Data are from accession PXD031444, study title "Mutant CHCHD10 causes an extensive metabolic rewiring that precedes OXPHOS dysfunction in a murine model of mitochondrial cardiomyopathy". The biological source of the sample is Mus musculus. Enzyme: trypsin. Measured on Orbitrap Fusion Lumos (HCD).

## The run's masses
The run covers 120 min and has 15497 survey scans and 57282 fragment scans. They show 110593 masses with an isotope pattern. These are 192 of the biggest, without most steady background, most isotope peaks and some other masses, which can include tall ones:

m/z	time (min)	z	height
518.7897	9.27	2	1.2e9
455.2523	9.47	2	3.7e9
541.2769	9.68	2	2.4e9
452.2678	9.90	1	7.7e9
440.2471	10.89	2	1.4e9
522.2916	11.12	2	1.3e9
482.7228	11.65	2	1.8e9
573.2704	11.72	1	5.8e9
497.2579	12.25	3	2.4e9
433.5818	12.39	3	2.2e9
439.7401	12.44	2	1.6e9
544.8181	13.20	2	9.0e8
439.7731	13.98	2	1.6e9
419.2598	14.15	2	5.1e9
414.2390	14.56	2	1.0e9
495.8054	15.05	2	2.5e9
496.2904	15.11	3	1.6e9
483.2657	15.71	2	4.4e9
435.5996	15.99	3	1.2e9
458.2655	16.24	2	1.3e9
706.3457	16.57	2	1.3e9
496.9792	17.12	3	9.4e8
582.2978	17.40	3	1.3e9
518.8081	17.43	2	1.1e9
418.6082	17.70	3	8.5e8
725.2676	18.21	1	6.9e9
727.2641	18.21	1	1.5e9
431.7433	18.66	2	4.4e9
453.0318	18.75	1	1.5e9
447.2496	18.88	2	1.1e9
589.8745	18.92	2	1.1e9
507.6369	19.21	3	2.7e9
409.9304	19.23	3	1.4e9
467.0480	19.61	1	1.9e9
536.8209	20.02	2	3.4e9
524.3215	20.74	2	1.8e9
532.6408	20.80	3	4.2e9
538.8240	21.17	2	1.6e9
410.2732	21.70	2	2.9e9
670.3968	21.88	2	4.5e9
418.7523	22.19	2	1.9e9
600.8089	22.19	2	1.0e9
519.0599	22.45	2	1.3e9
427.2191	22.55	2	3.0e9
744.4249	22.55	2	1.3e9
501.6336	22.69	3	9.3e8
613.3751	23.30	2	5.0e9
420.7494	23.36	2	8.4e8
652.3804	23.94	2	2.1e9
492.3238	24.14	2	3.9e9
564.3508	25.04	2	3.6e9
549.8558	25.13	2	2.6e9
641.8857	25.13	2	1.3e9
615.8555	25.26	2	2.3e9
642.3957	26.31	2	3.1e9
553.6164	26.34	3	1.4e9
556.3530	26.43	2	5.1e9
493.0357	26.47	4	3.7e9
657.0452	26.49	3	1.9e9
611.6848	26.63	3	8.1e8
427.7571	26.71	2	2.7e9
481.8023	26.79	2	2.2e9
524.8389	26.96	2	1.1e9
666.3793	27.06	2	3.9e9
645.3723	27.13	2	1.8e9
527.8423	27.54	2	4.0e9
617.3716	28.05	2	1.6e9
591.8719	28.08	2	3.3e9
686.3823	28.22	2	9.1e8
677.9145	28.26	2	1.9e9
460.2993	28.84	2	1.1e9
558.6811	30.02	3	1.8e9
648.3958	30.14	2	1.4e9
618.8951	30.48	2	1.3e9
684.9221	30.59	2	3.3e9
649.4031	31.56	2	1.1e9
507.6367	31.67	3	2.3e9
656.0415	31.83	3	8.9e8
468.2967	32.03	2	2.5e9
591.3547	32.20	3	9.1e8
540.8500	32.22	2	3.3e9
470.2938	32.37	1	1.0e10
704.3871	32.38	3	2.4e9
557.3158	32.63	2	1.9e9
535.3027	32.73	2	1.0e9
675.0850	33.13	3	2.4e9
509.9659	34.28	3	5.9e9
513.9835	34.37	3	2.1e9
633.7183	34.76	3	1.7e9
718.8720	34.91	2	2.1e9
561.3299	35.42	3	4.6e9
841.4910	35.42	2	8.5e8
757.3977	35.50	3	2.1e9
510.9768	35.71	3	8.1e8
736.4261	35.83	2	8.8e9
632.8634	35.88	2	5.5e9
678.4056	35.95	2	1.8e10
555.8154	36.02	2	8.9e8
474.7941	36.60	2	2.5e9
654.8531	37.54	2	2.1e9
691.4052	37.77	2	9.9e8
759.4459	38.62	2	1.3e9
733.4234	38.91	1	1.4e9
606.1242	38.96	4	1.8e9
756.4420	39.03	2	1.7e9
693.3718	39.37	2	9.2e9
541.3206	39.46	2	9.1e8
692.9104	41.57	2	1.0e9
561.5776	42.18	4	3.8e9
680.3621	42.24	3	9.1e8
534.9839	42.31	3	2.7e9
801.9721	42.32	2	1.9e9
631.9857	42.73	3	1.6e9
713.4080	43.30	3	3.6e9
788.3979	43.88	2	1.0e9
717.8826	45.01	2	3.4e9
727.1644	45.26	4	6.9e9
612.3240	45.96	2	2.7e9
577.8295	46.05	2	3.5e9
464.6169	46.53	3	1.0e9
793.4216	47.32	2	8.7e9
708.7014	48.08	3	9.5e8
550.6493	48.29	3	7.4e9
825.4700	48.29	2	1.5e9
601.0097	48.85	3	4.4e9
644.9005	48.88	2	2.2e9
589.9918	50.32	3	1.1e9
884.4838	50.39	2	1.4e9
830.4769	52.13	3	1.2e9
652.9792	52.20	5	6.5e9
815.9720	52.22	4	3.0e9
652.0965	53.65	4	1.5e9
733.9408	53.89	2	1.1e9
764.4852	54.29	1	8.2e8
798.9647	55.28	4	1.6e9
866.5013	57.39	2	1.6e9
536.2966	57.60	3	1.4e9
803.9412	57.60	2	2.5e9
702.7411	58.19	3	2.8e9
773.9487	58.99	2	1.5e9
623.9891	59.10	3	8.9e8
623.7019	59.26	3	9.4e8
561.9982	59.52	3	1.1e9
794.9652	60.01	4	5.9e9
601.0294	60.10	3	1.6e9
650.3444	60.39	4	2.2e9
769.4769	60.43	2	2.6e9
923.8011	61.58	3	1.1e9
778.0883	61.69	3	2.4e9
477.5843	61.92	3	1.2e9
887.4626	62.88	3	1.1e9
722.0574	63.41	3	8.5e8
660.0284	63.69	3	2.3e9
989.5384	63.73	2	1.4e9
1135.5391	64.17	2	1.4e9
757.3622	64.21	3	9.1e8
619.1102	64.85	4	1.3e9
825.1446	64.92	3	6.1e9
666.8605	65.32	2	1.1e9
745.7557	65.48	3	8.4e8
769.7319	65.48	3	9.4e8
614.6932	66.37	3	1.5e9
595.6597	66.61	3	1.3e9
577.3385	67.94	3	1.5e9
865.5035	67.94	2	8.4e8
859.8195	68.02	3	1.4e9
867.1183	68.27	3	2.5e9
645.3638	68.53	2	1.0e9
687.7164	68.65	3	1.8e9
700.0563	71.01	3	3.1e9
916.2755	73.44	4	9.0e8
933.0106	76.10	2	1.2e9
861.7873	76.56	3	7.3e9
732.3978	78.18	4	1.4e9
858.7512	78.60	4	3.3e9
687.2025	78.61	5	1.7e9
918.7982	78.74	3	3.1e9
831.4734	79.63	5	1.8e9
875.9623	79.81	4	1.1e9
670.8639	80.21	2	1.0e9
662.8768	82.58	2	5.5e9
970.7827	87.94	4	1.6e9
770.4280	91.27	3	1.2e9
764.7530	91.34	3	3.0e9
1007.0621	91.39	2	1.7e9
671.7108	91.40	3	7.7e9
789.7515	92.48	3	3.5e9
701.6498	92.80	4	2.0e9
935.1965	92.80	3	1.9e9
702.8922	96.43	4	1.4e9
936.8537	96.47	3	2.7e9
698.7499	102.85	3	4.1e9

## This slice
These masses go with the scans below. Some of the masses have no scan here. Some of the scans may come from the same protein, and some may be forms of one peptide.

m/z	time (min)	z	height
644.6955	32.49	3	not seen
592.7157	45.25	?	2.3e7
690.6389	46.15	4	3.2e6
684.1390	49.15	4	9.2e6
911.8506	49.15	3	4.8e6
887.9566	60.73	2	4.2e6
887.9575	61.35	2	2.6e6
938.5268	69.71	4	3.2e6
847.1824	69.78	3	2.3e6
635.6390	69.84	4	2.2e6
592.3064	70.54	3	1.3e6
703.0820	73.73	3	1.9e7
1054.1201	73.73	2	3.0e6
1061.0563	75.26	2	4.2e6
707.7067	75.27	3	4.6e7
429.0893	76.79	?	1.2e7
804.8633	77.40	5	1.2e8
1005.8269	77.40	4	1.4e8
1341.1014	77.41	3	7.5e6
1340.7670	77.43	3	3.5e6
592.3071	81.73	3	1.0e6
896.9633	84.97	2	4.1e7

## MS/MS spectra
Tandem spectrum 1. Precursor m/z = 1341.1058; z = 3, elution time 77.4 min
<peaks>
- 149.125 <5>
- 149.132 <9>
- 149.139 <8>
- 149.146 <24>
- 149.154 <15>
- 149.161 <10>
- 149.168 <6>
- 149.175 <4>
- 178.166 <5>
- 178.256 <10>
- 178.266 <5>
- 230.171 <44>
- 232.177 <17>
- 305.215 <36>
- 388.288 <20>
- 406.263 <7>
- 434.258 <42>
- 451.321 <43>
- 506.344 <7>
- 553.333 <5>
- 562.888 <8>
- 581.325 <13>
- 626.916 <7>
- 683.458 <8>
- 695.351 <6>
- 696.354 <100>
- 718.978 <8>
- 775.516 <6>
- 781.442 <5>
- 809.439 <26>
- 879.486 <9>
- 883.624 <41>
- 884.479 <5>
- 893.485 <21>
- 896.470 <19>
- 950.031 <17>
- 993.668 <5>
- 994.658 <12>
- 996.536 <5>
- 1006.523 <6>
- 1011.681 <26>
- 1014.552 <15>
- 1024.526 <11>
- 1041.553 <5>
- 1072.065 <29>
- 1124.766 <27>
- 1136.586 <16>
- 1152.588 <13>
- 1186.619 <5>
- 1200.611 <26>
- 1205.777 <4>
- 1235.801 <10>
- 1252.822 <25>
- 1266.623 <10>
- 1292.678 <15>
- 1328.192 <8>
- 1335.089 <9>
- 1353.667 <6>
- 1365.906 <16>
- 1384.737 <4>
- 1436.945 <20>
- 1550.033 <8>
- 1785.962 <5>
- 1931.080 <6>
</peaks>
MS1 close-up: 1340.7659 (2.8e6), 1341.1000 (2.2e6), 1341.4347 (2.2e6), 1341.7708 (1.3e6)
Match: [+304.2071]-EFDISQQNSK[+304.2071]IEDEQALALQLQK[+304.2071]K[+304.2071] at M+1 99%
From: Myosin-6 (Myh6, Q02566)
Explained peaks: 305.22 tag ion; 406.26 a1; 434.26 b1; 451.32 y1; 506.34 y3²⁺; 553.33 a2; 562.89 y4²⁺; 581.33 b2; 626.92 y5²⁺; 683.46 y6²⁺; 696.35 b3; 718.98 y7²⁺; 775.52 y8²⁺; 781.44 a4; 809.44 b4; 883.62 y2; 884.48 b10-H2O²⁺; 893.49 b10²⁺; 896.47 b5; 950.03 b11²⁺; 993.67 y3-H2O; 994.66 y3-NH3; 996.54 a6; 1006.52 b6-H2O; 1011.68 y3; 1014.55 b12²⁺; 1024.53 b6; 1072.07 b13²⁺; 1124.77 y4; 1136.59 b14²⁺; 1152.59 b7; 1200.61 b15²⁺; 1235.80 y5-NH3; 1252.82 y5; 1266.62 b8; 1292.68 b17²⁺; 1328.19 b18²⁺; 1335.09 prec-NH3³⁺; 1353.67 b9; 1365.91 y6; 1384.74 b19²⁺; 1436.95 y7; 1550.03 y8; 1785.96 b10

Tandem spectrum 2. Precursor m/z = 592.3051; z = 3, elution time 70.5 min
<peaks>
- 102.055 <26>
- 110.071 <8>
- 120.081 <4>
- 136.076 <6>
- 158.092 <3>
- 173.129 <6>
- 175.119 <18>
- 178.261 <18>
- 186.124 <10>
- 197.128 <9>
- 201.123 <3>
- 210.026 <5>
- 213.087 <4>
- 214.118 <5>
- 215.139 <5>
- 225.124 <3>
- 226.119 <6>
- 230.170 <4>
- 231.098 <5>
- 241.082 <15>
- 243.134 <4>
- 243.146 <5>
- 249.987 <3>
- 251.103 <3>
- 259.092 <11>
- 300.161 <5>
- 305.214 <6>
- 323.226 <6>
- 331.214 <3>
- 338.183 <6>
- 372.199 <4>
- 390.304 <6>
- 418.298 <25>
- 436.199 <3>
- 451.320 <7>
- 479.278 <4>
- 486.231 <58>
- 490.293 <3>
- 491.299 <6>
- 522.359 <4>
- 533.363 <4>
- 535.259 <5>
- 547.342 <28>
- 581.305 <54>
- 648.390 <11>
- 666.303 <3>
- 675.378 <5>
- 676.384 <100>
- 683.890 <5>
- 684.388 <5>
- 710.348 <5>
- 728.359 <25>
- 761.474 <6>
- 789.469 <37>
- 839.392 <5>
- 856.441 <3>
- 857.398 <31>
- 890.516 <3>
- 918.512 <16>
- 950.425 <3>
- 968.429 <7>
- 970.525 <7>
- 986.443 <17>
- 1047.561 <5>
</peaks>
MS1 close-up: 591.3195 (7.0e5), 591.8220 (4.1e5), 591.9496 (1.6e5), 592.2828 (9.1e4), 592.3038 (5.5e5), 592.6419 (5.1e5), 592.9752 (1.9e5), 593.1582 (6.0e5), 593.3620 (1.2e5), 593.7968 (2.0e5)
Match: [+304.2071]-IEELEEEIE[-18.0106]AER 30%; [+304.2071]-IEELEEELE[-18.0106]AER 30%; [+304.2071]-IEELEEEIEAE[-18.0106]R 30%
From: Myosin-6 (Myh6, Q02566) (or a close relative)
Explained peaks (first sequence): 102.06 imm. E; 158.09 y1-NH3; 175.12 y1; 197.13 internal IE[-18.0106]-CO; 215.14 internal EL-CO; 225.12 internal IE[-18.0106]; 231.10 internal EE-CO; 241.08 internal EE-H2O; 243.13 internal EL; 259.09 internal EE; 300.16 y5²⁺; 305.21 tag ion; 390.30 a1; 418.30 b1; 486.23 y4; 547.34 b2; 581.31 y5-H2O; 648.39 a3; 676.38 b3; 710.35 y6-H2O; 728.36 y6; 761.47 a4; 789.47 b4; 839.39 y7-H2O; 857.40 y7; 890.52 a5; 918.51 b5; 968.43 y8-H2O; 986.44 y8; 1047.56 b6

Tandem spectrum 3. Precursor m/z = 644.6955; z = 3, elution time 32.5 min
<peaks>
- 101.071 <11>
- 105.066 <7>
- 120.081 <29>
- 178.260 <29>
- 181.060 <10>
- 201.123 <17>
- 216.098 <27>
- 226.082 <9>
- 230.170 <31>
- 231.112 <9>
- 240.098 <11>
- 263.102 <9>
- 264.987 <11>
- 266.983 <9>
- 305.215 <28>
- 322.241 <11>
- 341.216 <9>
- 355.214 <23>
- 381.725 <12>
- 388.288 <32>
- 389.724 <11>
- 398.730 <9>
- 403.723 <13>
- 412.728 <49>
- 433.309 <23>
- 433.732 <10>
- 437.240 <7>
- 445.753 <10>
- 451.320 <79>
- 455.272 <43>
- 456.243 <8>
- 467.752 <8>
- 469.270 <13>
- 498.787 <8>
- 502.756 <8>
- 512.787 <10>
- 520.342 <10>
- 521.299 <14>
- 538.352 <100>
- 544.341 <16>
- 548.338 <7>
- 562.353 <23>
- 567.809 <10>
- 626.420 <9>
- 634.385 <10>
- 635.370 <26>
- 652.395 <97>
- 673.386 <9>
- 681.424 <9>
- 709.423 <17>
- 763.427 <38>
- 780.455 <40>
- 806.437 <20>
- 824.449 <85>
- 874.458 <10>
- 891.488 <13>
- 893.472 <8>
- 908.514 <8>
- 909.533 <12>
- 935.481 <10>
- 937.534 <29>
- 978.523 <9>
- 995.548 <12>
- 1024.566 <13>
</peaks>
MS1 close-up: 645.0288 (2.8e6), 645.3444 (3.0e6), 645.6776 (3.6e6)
Match: [+304.2071]-KEFDISQQNSK[+304.2071] 95%
From: Myosin-6 (Myh6, Q02566)
Explained peaks: 101.07 imm. Q; 120.08 imm. F; 201.12 internal IS; 216.10 internal SQ; 263.10 internal FD; 305.22 tag ion; 355.21 b3²⁺; 381.73 y4-H2O²⁺; 403.72 b4-H2O²⁺; 412.73 b4²⁺; 433.31 b1; 445.75 y5-H2O²⁺; 451.32 y1; 469.27 b5²⁺; 512.79 b6²⁺; 520.34 y2-H2O; 538.35 y2; 544.34 b2-H2O; 562.35 b2; 567.81 b7-H2O²⁺; 634.39 y3-H2O; 635.37 y3-NH3; 652.40 y3; 681.42 a3; 709.42 b3; 763.43 y4-NH3; 780.46 y4; 806.44 b4-H2O; 824.45 b4; 891.49 y5-NH3; 908.51 y5; 909.53 a5; 937.53 b5; 978.52 y6-NH3; 995.55 y6; 1024.57 b6

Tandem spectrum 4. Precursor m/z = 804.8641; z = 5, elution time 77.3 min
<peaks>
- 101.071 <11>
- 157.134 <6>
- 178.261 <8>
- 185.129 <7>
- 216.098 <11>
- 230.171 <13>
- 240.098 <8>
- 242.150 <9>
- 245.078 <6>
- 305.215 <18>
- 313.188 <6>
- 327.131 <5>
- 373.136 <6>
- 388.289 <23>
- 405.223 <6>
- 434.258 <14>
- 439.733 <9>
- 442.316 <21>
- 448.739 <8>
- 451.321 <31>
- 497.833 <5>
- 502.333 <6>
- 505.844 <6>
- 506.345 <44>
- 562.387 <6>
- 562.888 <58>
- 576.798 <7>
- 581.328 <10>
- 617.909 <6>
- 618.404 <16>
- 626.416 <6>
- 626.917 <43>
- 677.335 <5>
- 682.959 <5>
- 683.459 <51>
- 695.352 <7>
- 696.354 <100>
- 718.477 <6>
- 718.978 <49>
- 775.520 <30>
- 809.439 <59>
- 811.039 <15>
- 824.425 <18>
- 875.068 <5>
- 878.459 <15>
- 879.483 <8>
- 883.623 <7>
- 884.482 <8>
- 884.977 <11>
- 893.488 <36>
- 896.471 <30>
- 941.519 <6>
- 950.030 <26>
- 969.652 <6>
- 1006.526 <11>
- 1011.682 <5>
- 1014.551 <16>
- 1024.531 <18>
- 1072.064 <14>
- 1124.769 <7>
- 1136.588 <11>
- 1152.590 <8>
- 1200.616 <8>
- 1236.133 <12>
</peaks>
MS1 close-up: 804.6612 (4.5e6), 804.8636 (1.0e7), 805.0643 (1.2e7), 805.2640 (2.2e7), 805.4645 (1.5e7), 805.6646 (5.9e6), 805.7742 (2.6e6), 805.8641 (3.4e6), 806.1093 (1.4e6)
Match: [+304.2071]-EFDISQQNSK[+304.2071]IEDEQALALQLQK[+304.2071]K[+304.2071] 99%
From: Myosin-6 (Myh6, Q02566)
Explained peaks: 101.07 imm. Q; 157.13 internal AL-CO; 185.13 internal AL; 216.10 internal SQ; 242.15 internal LQ; 245.08 internal ED; 305.22 tag ion; 313.19 internal QAL; 373.14 internal DEQ; 434.26 b1; 442.32 y2²⁺; 451.32 y1; 497.83 y3-NH3²⁺; 506.35 y3²⁺; 562.89 y4²⁺; 581.33 b2; 618.40 y5-NH3²⁺; 626.92 y5²⁺; 683.46 y6²⁺; 696.35 b3; 718.98 y7²⁺; 775.52 y8²⁺; 809.44 b4; 811.04 y9²⁺; 875.07 y10²⁺; 878.46 b5-H2O; 883.62 y2; 884.48 b10-H2O²⁺; 884.98 b10-NH3²⁺; 893.49 b10²⁺; 896.47 b5; 941.52 b11-NH3²⁺; 950.03 b11²⁺; 1006.53 b6-H2O; 1011.68 y3; 1014.55 b12²⁺; 1024.53 b6; 1072.06 b13²⁺; 1124.77 y4; 1136.59 b14²⁺; 1152.59 b7; 1200.62 b15²⁺; 1236.13 b16²⁺

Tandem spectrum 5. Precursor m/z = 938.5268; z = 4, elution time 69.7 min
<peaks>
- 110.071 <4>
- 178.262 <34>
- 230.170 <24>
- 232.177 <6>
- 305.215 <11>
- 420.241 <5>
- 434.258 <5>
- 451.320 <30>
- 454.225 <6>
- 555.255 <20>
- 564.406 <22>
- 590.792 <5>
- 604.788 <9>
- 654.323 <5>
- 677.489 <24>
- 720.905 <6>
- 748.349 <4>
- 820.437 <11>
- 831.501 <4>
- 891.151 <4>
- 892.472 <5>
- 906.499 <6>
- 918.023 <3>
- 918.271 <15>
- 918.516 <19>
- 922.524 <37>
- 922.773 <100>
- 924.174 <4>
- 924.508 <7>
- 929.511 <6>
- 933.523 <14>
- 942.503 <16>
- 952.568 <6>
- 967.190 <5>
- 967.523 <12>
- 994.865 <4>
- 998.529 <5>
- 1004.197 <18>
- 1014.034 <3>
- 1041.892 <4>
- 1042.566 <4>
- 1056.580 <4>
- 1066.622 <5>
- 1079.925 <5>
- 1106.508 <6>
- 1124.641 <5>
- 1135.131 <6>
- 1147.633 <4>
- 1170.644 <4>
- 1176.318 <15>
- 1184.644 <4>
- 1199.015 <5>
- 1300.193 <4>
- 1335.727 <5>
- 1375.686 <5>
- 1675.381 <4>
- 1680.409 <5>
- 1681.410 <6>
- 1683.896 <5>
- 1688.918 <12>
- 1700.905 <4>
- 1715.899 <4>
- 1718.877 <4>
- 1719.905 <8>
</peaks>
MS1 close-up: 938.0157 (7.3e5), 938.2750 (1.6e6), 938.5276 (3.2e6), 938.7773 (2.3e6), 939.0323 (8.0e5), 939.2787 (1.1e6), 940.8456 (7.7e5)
Match: [+304.2071]-EK[+304.2071]SEFK[+304.2071]LELDDVTSNM[+15.9949]EQIIK[+304.2071] with a sodium ion in place of a proton (+21.982 Da); the site is not settled 90%
From: Myosin-6 (Myh6, Q02566) (or a close relative)
Explained peaks: 305.22 tag ion; 434.26 b1; 451.32 y1; 564.41 y2; 677.49 y3; 831.50 b6²⁺; 922.52 prec-CH4SO⁴⁺; 922.77 prec-CH4SO⁴⁺ iso1; 952.57 b8²⁺; 1066.62 b10²⁺; 1135.13 b11²⁺; 1335.73 b15²⁺

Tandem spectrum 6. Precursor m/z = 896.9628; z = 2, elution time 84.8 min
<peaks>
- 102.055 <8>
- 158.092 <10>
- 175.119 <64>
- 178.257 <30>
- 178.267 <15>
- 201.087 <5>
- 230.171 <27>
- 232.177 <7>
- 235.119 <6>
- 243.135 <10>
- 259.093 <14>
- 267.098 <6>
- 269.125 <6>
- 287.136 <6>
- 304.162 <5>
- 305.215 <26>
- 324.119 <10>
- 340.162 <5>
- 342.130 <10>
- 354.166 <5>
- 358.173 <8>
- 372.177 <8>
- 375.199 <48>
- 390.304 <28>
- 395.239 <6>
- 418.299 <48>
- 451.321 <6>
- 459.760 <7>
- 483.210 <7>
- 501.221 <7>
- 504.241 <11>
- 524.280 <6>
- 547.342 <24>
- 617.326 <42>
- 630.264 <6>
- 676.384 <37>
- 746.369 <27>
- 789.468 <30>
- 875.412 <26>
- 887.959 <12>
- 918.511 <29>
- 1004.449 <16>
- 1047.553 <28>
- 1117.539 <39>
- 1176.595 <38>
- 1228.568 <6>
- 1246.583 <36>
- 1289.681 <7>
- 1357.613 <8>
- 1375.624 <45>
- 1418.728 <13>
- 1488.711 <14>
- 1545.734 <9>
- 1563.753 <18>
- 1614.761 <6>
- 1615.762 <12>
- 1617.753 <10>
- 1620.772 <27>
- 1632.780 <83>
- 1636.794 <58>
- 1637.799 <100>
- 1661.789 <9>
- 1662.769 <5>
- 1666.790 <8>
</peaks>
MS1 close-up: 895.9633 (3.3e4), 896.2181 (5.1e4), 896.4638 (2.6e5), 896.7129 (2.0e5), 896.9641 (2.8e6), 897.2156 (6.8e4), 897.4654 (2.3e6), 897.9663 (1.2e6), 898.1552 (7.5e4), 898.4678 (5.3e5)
Match: [+304.2071]-IEELEEEIEAER 50%; [+304.2071]-IEELEEELEAER 50%
The sequence fits with Ile and with Leu.
From: Myosin-6 (Myh6, Q02566) (or a close relative)
Explained peaks (first sequence): 102.06 imm. E; 158.09 y1-NH3; 175.12 y1; 201.09 internal EA; 243.14 internal EL; 259.09 internal EE; 287.14 y2-NH3; 304.16 y2; 305.22 tag ion; 354.17 internal EEL-H2O; 358.17 y3-NH3; 372.18 internal EEL; 375.20 y3; 390.30 a1; 418.30 b1; 501.22 internal EELE; 504.24 y4; 547.34 b2; 617.33 y5; 676.38 b3; 746.37 y6; 789.47 b4; 875.41 y7; 887.96 prec-H2O²⁺; 918.51 b5; 1004.45 y8; 1047.55 b6; 1117.54 y9; 1176.60 b7; 1228.57 y10-H2O; 1246.58 y10; 1289.68 b8; 1357.61 y11-H2O; 1375.62 y11; 1418.73 b9

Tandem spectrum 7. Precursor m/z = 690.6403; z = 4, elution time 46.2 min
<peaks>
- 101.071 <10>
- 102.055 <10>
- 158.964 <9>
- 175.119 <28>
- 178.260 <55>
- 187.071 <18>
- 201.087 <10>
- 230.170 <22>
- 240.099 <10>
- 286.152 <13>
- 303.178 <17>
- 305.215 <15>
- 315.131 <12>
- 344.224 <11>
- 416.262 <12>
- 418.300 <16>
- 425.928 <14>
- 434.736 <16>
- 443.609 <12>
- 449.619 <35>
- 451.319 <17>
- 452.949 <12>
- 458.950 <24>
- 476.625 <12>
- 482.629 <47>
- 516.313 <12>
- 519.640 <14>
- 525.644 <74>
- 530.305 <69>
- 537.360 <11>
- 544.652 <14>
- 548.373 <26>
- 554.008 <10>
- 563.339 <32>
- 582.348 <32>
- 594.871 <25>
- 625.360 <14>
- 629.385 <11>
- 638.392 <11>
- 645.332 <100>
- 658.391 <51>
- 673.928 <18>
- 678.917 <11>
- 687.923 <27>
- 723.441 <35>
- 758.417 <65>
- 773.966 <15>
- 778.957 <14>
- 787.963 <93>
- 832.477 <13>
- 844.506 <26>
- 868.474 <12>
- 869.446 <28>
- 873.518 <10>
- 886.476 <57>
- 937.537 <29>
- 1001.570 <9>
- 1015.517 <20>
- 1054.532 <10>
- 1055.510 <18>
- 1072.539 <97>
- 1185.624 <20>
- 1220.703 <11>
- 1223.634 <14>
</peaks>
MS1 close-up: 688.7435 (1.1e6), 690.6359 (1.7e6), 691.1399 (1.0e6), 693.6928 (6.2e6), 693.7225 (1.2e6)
Match: K[+304.2071]K[+304.2071]HADSVAELGEQIDNLQR 60%; [+304.2071]-KK[+304.2071]HADSVAELGEQIDNLQR 40%
The doubt is over which residue is modified.
From: Myosin-6 (Myh6, Q02566) (or a close relative)
Explained peaks (first sequence): 101.07 imm. Q; 102.06 imm. E; 175.12 y1; 187.07 internal AD; 201.09 internal AE; 286.15 y2-NH3; 303.18 y2; 305.22 tag ion; 315.13 internal GEQ; 416.26 y3; 425.93 b6³⁺; 434.74 y7-H2O²⁺; 458.95 b7³⁺; 482.63 b8³⁺; 525.64 b9³⁺; 530.31 y4; 537.36 b4²⁺; 563.34 b10³⁺; 582.35 b11³⁺; 594.87 b5²⁺; 625.36 b12³⁺; 629.39 b6-H2O²⁺; 638.39 b6²⁺; 645.33 y5; 678.92 b7-H2O²⁺; 687.92 b7²⁺; 723.44 b8²⁺; 758.42 y6; 778.96 b9-H2O²⁺; 787.96 b9²⁺; 844.51 b10²⁺; 868.47 y7-H2O; 869.45 y7-NH3; 886.48 y7; 937.54 b12²⁺; 1001.57 b13²⁺; 1015.52 y8; 1054.53 y9-H2O; 1055.51 y9-NH3; 1072.54 y9; 1185.62 y10

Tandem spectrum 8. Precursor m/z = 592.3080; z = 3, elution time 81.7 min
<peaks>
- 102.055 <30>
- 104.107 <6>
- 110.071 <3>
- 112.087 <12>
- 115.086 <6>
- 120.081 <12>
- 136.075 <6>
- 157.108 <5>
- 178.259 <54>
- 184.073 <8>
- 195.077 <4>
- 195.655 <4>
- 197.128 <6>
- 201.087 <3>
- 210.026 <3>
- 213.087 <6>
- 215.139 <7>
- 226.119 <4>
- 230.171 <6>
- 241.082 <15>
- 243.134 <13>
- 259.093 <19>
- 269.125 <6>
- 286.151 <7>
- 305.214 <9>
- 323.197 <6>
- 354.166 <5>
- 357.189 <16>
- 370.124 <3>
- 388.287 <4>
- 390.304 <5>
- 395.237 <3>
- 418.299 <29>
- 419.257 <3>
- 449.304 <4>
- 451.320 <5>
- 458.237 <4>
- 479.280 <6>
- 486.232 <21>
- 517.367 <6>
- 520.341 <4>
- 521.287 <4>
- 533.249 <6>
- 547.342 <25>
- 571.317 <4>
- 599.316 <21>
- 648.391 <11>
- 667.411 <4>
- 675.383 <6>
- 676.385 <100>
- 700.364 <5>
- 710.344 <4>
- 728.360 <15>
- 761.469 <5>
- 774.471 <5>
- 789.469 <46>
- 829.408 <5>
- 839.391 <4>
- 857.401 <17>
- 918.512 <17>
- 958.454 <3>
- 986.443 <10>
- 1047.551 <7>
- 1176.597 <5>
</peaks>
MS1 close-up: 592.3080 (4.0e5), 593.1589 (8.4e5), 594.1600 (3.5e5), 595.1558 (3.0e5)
Match: [+304.2071]-IEELEEEIEAE[-18.0106]R 35%; [+304.2071]-IEELEEELEAE[-18.0106]R 35%
The sequence fits with Ile and with Leu.
From: Myosin-6 (Myh6, Q02566) (or a close relative), if the peptide is right
Explained peaks (first sequence): 102.06 imm. E; 112.09 imm. R-NH3; 157.11 y1-H2O; 201.09 internal EA; 215.14 internal EL-CO; 241.08 internal EE-H2O; 243.13 internal EL; 259.09 internal EE; 269.13 y2-NH3; 286.15 y2; 305.21 tag ion; 357.19 y3; 390.30 a1; 418.30 b1; 486.23 y4; 547.34 b2; 599.32 y5; 648.39 a3; 676.39 b3; 710.34 y6-H2O; 728.36 y6; 761.47 a4; 789.47 b4; 839.39 y7-H2O; 857.40 y7; 918.51 b5; 986.44 y8; 1047.55 b6; 1176.60 b7

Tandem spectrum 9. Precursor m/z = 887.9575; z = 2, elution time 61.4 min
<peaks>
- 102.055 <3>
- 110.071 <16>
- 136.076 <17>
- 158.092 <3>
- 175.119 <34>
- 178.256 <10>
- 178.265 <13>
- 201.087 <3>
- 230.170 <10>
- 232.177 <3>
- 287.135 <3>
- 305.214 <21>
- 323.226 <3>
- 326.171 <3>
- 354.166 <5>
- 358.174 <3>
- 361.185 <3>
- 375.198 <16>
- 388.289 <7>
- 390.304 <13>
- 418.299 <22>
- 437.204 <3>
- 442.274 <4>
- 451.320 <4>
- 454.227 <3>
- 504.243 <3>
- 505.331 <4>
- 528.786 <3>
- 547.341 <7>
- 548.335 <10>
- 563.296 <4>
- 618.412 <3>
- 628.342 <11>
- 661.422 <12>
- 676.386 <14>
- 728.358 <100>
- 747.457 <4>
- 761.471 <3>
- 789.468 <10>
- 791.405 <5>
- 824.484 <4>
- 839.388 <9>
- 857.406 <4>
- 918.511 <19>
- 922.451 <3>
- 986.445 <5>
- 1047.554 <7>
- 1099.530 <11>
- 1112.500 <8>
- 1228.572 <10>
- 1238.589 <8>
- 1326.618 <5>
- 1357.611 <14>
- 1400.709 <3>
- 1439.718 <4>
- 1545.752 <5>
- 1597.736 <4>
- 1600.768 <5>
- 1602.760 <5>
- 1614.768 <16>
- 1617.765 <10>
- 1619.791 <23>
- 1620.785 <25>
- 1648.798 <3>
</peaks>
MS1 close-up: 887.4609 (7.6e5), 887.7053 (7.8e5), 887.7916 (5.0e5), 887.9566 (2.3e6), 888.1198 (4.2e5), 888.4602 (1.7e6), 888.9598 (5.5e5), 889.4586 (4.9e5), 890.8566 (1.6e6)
Match: [+304.2071]-IEELEEE[-18.0106]IEAER 45%; [+304.2071]-IEELEEE[-18.0106]LEAER 40%
The sequence fits with Ile and with Leu.
From: Myosin-6 (Myh6, Q02566) (or a close relative)
Explained peaks (first sequence): 102.06 imm. E; 158.09 y1-NH3; 175.12 y1; 201.09 internal EA; 287.14 y2-NH3; 305.21 tag ion; 354.17 internal EE[-18.0106]I; 358.17 y3-NH3; 375.20 y3; 390.30 a1; 418.30 b1; 504.24 y4; 547.34 b2; 676.39 b3; 728.36 y6; 761.47 a4; 789.47 b4; 839.39 y7-H2O; 857.41 y7; 918.51 b5; 986.45 y8; 1047.55 b6; 1099.53 y9; 1228.57 y10; 1357.61 y11; 1400.71 b9

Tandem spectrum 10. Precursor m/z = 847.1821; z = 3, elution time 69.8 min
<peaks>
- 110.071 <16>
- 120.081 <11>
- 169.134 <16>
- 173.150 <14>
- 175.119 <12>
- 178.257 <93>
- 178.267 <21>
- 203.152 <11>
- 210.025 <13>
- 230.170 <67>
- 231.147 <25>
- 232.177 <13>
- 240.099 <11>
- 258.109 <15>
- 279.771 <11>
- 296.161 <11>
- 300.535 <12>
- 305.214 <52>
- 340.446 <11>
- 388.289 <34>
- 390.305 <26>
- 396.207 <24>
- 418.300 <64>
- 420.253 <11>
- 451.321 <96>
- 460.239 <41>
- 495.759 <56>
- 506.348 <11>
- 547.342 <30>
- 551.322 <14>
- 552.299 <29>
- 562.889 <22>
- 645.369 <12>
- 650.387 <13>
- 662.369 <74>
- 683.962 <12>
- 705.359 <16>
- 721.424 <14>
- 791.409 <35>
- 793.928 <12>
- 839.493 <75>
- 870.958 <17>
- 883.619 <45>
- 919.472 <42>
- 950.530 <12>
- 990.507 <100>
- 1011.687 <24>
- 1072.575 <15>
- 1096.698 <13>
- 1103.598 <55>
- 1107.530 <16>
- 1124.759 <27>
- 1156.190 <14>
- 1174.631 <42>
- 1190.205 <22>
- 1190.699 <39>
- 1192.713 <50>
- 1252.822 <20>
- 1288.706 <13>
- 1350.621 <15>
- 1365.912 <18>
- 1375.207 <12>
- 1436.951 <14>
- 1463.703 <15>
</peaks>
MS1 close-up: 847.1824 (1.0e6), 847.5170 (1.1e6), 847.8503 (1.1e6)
Relative to scan 4, the neutral mass is about 1480.76 Da lighter. Recurring here: that scan's y1, y2, y3, y3²⁺, y4 and y4²⁺.
Match: [+304.2071]-IEDEQALALQLQK[+304.2071]K[+304.2071] 99%
From: Myosin-6 (Myh6, Q02566)
Explained peaks: 240.10 internal EQ-H2O; 258.11 internal EQ; 305.21 tag ion; 390.31 a1; 418.30 b1; 451.32 y1; 506.35 y3²⁺; 547.34 b2; 562.89 y4²⁺; 662.37 b3; 791.41 b4; 883.62 y2; 919.47 b5; 990.51 b6; 1011.69 y3; 1103.60 b7; 1124.76 y4; 1174.63 b8; 1252.82 y5; 1365.91 y6; 1436.95 y7

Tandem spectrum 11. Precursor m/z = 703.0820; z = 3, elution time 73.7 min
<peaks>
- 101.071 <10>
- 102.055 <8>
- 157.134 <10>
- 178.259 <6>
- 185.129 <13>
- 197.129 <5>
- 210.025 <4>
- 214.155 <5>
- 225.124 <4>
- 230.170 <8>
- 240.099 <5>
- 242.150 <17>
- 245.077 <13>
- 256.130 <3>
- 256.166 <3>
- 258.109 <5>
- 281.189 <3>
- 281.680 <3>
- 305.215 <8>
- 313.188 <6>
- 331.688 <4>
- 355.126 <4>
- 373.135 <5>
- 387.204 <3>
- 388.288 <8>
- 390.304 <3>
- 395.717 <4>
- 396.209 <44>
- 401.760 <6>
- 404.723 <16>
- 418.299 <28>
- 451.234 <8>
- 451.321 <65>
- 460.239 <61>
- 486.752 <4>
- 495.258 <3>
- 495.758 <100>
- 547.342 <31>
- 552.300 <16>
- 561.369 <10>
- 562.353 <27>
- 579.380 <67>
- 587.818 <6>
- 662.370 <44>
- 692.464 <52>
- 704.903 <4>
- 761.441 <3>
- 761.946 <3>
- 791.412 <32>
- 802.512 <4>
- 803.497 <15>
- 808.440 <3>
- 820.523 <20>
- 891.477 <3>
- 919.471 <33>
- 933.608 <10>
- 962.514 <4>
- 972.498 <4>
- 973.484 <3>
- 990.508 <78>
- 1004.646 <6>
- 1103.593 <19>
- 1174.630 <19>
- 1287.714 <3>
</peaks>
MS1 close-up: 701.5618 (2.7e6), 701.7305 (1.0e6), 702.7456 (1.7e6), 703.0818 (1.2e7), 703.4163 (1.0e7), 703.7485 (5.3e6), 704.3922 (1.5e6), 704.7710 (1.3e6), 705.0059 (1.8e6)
Relative to scan 10, the neutral mass is about 432.30 Da lighter. Shared peaks include scan 10's b2, b3, b4, b5, b6, b7, b8 and y1. Shifted by that mass: that scan's y3 to 579.38 (y2 here), y4 to 692.46 (y3 here), y5 to 820.52 (y4 here), y6 to 933.61 (y5 here), y7 to 1004.65 (y6 here).
Match: [+304.2071]-IEDEQALALQLQK[+304.2071] 99%
From: Myosin-6 (Myh6, Q02566)
Explained peaks: 101.07 imm. Q; 102.06 imm. E; 157.13 internal AL-CO; 185.13 internal AL; 214.16 internal LQ-CO; 240.10 internal EQ-H2O; 242.15 internal LQ; 245.08 internal ED; 256.17 internal ALA; 258.11 internal EQ; 281.68 y2-NH3²⁺; 305.22 tag ion; 313.19 internal QAL; 355.13 internal DEQ-H2O; 373.14 internal DEQ; 390.30 a1; 418.30 b1; 451.32 y1; 547.34 b2; 561.37 y2-H2O; 562.35 y2-NH3; 579.38 y2; 662.37 b3; 692.46 y3; 791.41 b4; 802.51 y4-H2O; 803.50 y4-NH3; 820.52 y4; 891.48 a5; 919.47 b5; 933.61 y5; 962.51 a6; 972.50 b6-H2O; 973.48 b6-NH3; 990.51 b6; 1004.65 y6; 1103.59 b7; 1174.63 b8; 1287.71 b9

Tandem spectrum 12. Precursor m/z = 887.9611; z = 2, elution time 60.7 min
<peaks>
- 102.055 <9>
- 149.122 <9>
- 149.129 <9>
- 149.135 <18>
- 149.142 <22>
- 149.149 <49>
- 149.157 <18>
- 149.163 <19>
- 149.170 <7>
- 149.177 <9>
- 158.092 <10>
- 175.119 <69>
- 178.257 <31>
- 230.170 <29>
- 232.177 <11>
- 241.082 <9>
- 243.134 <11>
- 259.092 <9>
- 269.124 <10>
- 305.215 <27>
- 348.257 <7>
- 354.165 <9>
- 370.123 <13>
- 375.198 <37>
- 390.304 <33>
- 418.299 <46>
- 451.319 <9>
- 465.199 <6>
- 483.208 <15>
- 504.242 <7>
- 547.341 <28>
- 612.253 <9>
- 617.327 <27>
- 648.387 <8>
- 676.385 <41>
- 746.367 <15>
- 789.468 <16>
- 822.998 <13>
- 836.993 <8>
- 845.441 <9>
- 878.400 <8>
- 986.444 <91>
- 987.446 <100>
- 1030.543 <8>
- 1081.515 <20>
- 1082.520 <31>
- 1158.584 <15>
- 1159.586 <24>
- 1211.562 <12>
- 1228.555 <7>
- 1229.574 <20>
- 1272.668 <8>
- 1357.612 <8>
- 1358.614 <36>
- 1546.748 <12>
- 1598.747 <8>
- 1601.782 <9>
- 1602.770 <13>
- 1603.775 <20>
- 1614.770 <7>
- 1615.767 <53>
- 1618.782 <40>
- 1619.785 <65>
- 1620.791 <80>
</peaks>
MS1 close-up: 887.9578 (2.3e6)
Match: [+304.2071]-IEELE[-18.0106]EEIEAER 30%; [+304.2071]-IEELE[-18.0106]EELEAER 30%; [+304.2071]-IEELEE[-18.0106]EIEAER 30%
From: Myosin-6 (Myh6, Q02566) (or a close relative)
Explained peaks (first sequence): 102.06 imm. E; 158.09 y1-NH3; 175.12 y1; 305.22 tag ion; 354.17 internal ELE[-18.0106]; 370.12 internal E[-18.0106]EE; 375.20 y3; 390.30 a1; 418.30 b1; 483.21 internal EELE[-18.0106]; 504.24 y4; 547.34 b2; 617.33 y5; 648.39 a3; 676.39 b3; 746.37 y6; 789.47 b4; 986.44 y8; 987.45 y8 iso1; 1081.52 y9-H2O; 1158.58 b7; 1357.61 y11

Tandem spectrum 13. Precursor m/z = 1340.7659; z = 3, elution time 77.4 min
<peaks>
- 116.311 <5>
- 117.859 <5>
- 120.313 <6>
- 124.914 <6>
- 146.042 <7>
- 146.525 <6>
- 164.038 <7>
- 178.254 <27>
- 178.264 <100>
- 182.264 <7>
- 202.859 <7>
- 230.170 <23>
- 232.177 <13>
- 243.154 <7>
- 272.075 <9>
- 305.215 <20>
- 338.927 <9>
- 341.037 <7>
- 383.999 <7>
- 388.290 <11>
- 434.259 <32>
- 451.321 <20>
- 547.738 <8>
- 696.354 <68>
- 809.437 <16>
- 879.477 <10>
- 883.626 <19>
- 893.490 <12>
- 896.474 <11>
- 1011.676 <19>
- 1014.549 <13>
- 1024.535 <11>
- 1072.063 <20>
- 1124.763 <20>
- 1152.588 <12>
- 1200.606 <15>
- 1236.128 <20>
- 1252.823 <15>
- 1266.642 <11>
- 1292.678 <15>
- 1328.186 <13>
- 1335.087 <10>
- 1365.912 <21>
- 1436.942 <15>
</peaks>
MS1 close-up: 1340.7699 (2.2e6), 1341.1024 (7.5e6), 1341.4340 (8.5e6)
The same neutral mass as scan 4, in a different charge state and at about the same time. The peaks in common include that scan's b12²⁺, b13²⁺, b15²⁺, b16²⁺, y1, y2, y3 and y4.
Match: [+304.2071]-EFDISQQNSK[+304.2071]IEDEQALALQLQK[+304.2071]K[+304.2071] 99%
From: Myosin-6 (Myh6, Q02566)
Explained peaks: 305.22 tag ion; 434.26 b1; 451.32 y1; 696.35 b3; 809.44 b4; 883.63 y2; 893.49 b10²⁺; 896.47 b5; 1011.68 y3; 1014.55 b12²⁺; 1024.54 b6; 1072.06 b13²⁺; 1124.76 y4; 1152.59 b7; 1200.61 b15²⁺; 1236.13 b16²⁺; 1252.82 y5; 1266.64 b8; 1292.68 b17²⁺; 1328.19 b18²⁺; 1335.09 prec-NH3³⁺; 1365.91 y6; 1436.94 y7

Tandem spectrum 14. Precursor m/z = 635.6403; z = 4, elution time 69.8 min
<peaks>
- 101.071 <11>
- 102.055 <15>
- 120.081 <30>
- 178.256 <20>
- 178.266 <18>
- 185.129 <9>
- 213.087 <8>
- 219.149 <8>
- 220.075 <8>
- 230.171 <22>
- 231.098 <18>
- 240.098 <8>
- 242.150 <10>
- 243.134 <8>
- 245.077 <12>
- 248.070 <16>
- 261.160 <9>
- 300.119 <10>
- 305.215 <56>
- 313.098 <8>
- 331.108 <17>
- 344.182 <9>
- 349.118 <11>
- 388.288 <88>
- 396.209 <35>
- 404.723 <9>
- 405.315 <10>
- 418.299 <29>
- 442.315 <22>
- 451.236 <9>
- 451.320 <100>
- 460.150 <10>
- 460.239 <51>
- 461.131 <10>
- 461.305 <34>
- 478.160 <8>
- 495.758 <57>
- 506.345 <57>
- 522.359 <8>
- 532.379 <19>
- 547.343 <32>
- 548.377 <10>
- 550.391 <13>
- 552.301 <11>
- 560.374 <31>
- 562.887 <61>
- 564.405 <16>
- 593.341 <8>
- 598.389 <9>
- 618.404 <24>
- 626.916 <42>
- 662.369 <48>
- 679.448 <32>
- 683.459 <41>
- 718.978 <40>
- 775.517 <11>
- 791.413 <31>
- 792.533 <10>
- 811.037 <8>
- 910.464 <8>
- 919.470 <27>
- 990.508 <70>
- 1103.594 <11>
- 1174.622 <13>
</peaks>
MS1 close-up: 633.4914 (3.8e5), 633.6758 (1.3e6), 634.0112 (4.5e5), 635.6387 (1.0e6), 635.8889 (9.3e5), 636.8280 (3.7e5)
The same neutral mass as scan 10, in a different charge state and at about the same time. Shared peaks include scan 10's b4, b5, b6, b7, b8, y1, y3²⁺ and y4²⁺.
Match: [+304.2071]-IEDEQALALQLQK[+304.2071]K[+304.2071] 99%
From: Myosin-6 (Myh6, Q02566)
Explained peaks: 101.07 imm. Q; 102.06 imm. E; 185.13 internal AL; 242.15 internal LQ; 245.08 internal ED; 305.22 tag ion; 418.30 b1; 442.32 y2²⁺; 451.32 y1; 506.35 y3²⁺; 547.34 b2; 562.89 y4²⁺; 618.40 y5-NH3²⁺; 626.92 y5²⁺; 662.37 b3; 683.46 y6²⁺; 718.98 y7²⁺; 775.52 y8²⁺; 791.41 b4; 811.04 y9²⁺; 919.47 b5; 990.51 b6; 1103.59 b7; 1174.62 b8

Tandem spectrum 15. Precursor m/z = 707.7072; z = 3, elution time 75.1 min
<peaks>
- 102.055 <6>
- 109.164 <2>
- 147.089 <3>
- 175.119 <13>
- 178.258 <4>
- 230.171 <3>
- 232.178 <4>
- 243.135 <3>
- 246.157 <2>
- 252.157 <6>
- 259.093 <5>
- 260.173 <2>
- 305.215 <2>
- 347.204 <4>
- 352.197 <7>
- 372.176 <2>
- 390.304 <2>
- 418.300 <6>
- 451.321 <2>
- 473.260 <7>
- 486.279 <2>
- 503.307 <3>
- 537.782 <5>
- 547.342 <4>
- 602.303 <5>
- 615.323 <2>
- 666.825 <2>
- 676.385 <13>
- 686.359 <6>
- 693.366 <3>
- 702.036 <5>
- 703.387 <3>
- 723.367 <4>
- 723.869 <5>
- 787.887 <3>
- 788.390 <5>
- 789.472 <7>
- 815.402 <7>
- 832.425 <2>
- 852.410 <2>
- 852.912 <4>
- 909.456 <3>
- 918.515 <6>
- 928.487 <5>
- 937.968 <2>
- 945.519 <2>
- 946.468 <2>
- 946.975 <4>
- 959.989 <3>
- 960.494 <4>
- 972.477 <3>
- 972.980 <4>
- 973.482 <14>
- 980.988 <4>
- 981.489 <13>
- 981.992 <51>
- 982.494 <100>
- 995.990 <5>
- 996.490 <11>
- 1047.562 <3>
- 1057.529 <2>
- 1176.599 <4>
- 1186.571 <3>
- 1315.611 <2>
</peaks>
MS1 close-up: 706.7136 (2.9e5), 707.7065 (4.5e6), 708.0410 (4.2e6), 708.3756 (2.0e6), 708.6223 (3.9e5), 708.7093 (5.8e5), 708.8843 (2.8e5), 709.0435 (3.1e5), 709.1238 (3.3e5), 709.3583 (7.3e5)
Match: [+304.2071]-IEELEEELEAERTAR 90%; [+304.2071]-IEELEEEIEAERATR 10%
More than one sequence is compatible with the scan.
From: Myosin-6 (Myh6, Q02566) (or a close relative)
Explained peaks (first sequence): 102.06 imm. E; 175.12 y1; 246.16 y2; 252.16 y4²⁺; 305.22 tag ion; 347.20 y3; 352.20 y6²⁺; 372.18 internal EEL; 390.30 a1; 418.30 b1; 473.26 y8²⁺; 486.28 y4-NH3; 503.31 y4; 537.78 y9²⁺; 547.34 b2; 602.30 y10²⁺; 615.32 y5-NH3; 666.83 y11²⁺; 676.39 b3; 686.36 y6-NH3; 702.04 prec-NH3³⁺; 703.39 y6; 723.37 y12²⁺; 723.87 y12²⁺ iso1; 787.89 y13²⁺; 789.47 b4; 815.40 y7-NH3; 832.43 y7; 852.41 y14²⁺; 852.91 y14²⁺ iso1; 918.52 b5; 928.49 y8-NH3; 945.52 y8; 1047.56 b6; 1057.53 y9-NH3; 1176.60 b7; 1186.57 y10-NH3; 1315.61 y11-NH3

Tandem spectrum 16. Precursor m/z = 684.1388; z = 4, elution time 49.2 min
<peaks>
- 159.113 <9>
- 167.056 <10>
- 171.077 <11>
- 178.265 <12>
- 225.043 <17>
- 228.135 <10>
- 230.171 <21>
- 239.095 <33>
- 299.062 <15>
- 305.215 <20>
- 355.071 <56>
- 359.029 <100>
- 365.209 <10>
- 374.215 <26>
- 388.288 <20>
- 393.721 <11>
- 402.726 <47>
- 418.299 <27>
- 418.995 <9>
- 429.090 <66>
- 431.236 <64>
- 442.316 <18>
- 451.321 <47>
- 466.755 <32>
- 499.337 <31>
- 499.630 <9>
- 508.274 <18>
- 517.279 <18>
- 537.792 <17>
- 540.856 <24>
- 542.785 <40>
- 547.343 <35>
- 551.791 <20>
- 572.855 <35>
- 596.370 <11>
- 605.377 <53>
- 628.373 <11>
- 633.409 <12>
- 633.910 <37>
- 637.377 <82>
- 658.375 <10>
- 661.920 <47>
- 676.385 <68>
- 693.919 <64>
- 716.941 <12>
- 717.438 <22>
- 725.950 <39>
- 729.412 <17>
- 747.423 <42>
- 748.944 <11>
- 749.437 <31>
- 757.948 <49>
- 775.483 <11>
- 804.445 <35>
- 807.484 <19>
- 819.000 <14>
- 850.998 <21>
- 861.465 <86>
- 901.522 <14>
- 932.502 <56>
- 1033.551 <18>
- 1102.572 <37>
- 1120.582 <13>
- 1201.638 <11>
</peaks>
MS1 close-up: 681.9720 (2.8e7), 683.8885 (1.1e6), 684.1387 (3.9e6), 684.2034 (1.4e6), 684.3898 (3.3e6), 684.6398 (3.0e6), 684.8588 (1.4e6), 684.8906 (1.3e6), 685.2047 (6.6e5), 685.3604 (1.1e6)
Match: [+304.2071]-LEEAGGATSVQIEM[+15.9949]NK[+304.2071]K[+304.2071] 99%
From: Myosin-6 (Myh6, Q02566) (or a close relative)
Explained peaks: 228.14 internal VQ; 305.22 tag ion; 418.30 b1; 442.32 y2²⁺; 451.32 y1; 499.34 y3²⁺; 540.86 y4-CH4SO²⁺; 547.34 b2; 572.86 y4²⁺; 605.38 y5-CH4SO²⁺; 628.37 y5-H2O²⁺; 637.38 y5²⁺; 658.38 b3-H2O; 661.92 y6-CH4SO²⁺; 676.39 b3; 693.92 y6²⁺; 725.95 y7-CH4SO²⁺; 729.41 b4-H2O; 747.42 b4; 748.94 y7-H2O²⁺; 749.44 y7-NH3²⁺; 757.95 y7²⁺; 775.48 y8-CH4SO²⁺; 804.45 b5; 807.48 y8²⁺; 819.00 y9-CH4SO²⁺; 851.00 y9²⁺; 861.47 b6; 901.52 y10²⁺; 932.50 b7; 1033.55 b8; 1102.57 b9-H2O; 1120.58 b9; 1201.64 b10-H2O

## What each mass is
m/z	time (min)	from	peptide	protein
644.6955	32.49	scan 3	[+304.2071]-KEFDISQQNSK[+304.2071]	Myh6
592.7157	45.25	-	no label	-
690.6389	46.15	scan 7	K[+304.2071]K[+304.2071]HADSVAELGEQIDNLQR (site uncertain)	Myh6 (or a close relative)
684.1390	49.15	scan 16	[+304.2071]-LEEAGGATSVQIEM[+15.9949]NK[+304.2071]K[+304.2071]	Myh6 (or a close relative)
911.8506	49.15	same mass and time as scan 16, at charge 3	[+304.2071]-LEEAGGATSVQIEM[+15.9949]NK[+304.2071]K[+304.2071]	Myh6 (or a close relative)
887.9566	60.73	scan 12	[+304.2071]-IEELE[-18.0106]EEIEAER (site uncertain)	Myh6 (or a close relative)
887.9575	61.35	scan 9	[+304.2071]-IEELEEE[-18.0106]IEAER (I or L uncertain)	Myh6 (or a close relative)
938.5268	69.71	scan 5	[+304.2071]-EK[+304.2071]SEFK[+304.2071]LELDDVTSNM[+15.9949]EQIIK[+304.2071] with a sodium ion in place of a proton (+21.982 Da); the site is not settled	Myh6 (or a close relative)
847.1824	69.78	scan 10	[+304.2071]-IEDEQALALQLQK[+304.2071]K[+304.2071]	Myh6
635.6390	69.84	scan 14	[+304.2071]-IEDEQALALQLQK[+304.2071]K[+304.2071]	Myh6
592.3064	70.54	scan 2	[+304.2071]-IEELEEEIE[-18.0106]AER (site uncertain)	Myh6 (or a close relative)
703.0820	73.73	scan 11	[+304.2071]-IEDEQALALQLQK[+304.2071]	Myh6
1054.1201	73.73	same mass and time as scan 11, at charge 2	[+304.2071]-IEDEQALALQLQK[+304.2071]	Myh6
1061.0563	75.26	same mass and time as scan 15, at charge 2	[+304.2071]-IEELEEELEAERTAR	Myh6 (or a close relative)
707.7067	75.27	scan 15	[+304.2071]-IEELEEELEAERTAR	Myh6 (or a close relative)
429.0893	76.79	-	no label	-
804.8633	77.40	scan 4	[+304.2071]-EFDISQQNSK[+304.2071]IEDEQALALQLQK[+304.2071]K[+304.2071]	Myh6
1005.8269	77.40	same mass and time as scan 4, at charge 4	[+304.2071]-EFDISQQNSK[+304.2071]IEDEQALALQLQK[+304.2071]K[+304.2071]	Myh6
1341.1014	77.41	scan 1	[+304.2071]-EFDISQQNSK[+304.2071]IEDEQALALQLQK[+304.2071]K[+304.2071] at M+1	Myh6
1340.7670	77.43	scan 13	[+304.2071]-EFDISQQNSK[+304.2071]IEDEQALALQLQK[+304.2071]K[+304.2071]	Myh6
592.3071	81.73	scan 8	[+304.2071]-IEELEEEIEAE[-18.0106]R (only a guess)	Myh6 (or a close relative), if the peptide is right
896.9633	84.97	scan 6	[+304.2071]-IEELEEEIEAER (I or L uncertain)	Myh6 (or a close relative)

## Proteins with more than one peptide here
- Scans 1, 2, 3, 4, 5, 6, 7, 9, 10, 11, 12, 13, 14, 15 and 16: 9 peptides of Myosin-6 (Myh6, Q02566). These scans cover residues 1085-1109, 1117-1131, 1152-1168, 1196-1214 and 1222-1242 of its 1938 residues. 5 of the peptides could also come from a close relative. Scan 8 may belong here too.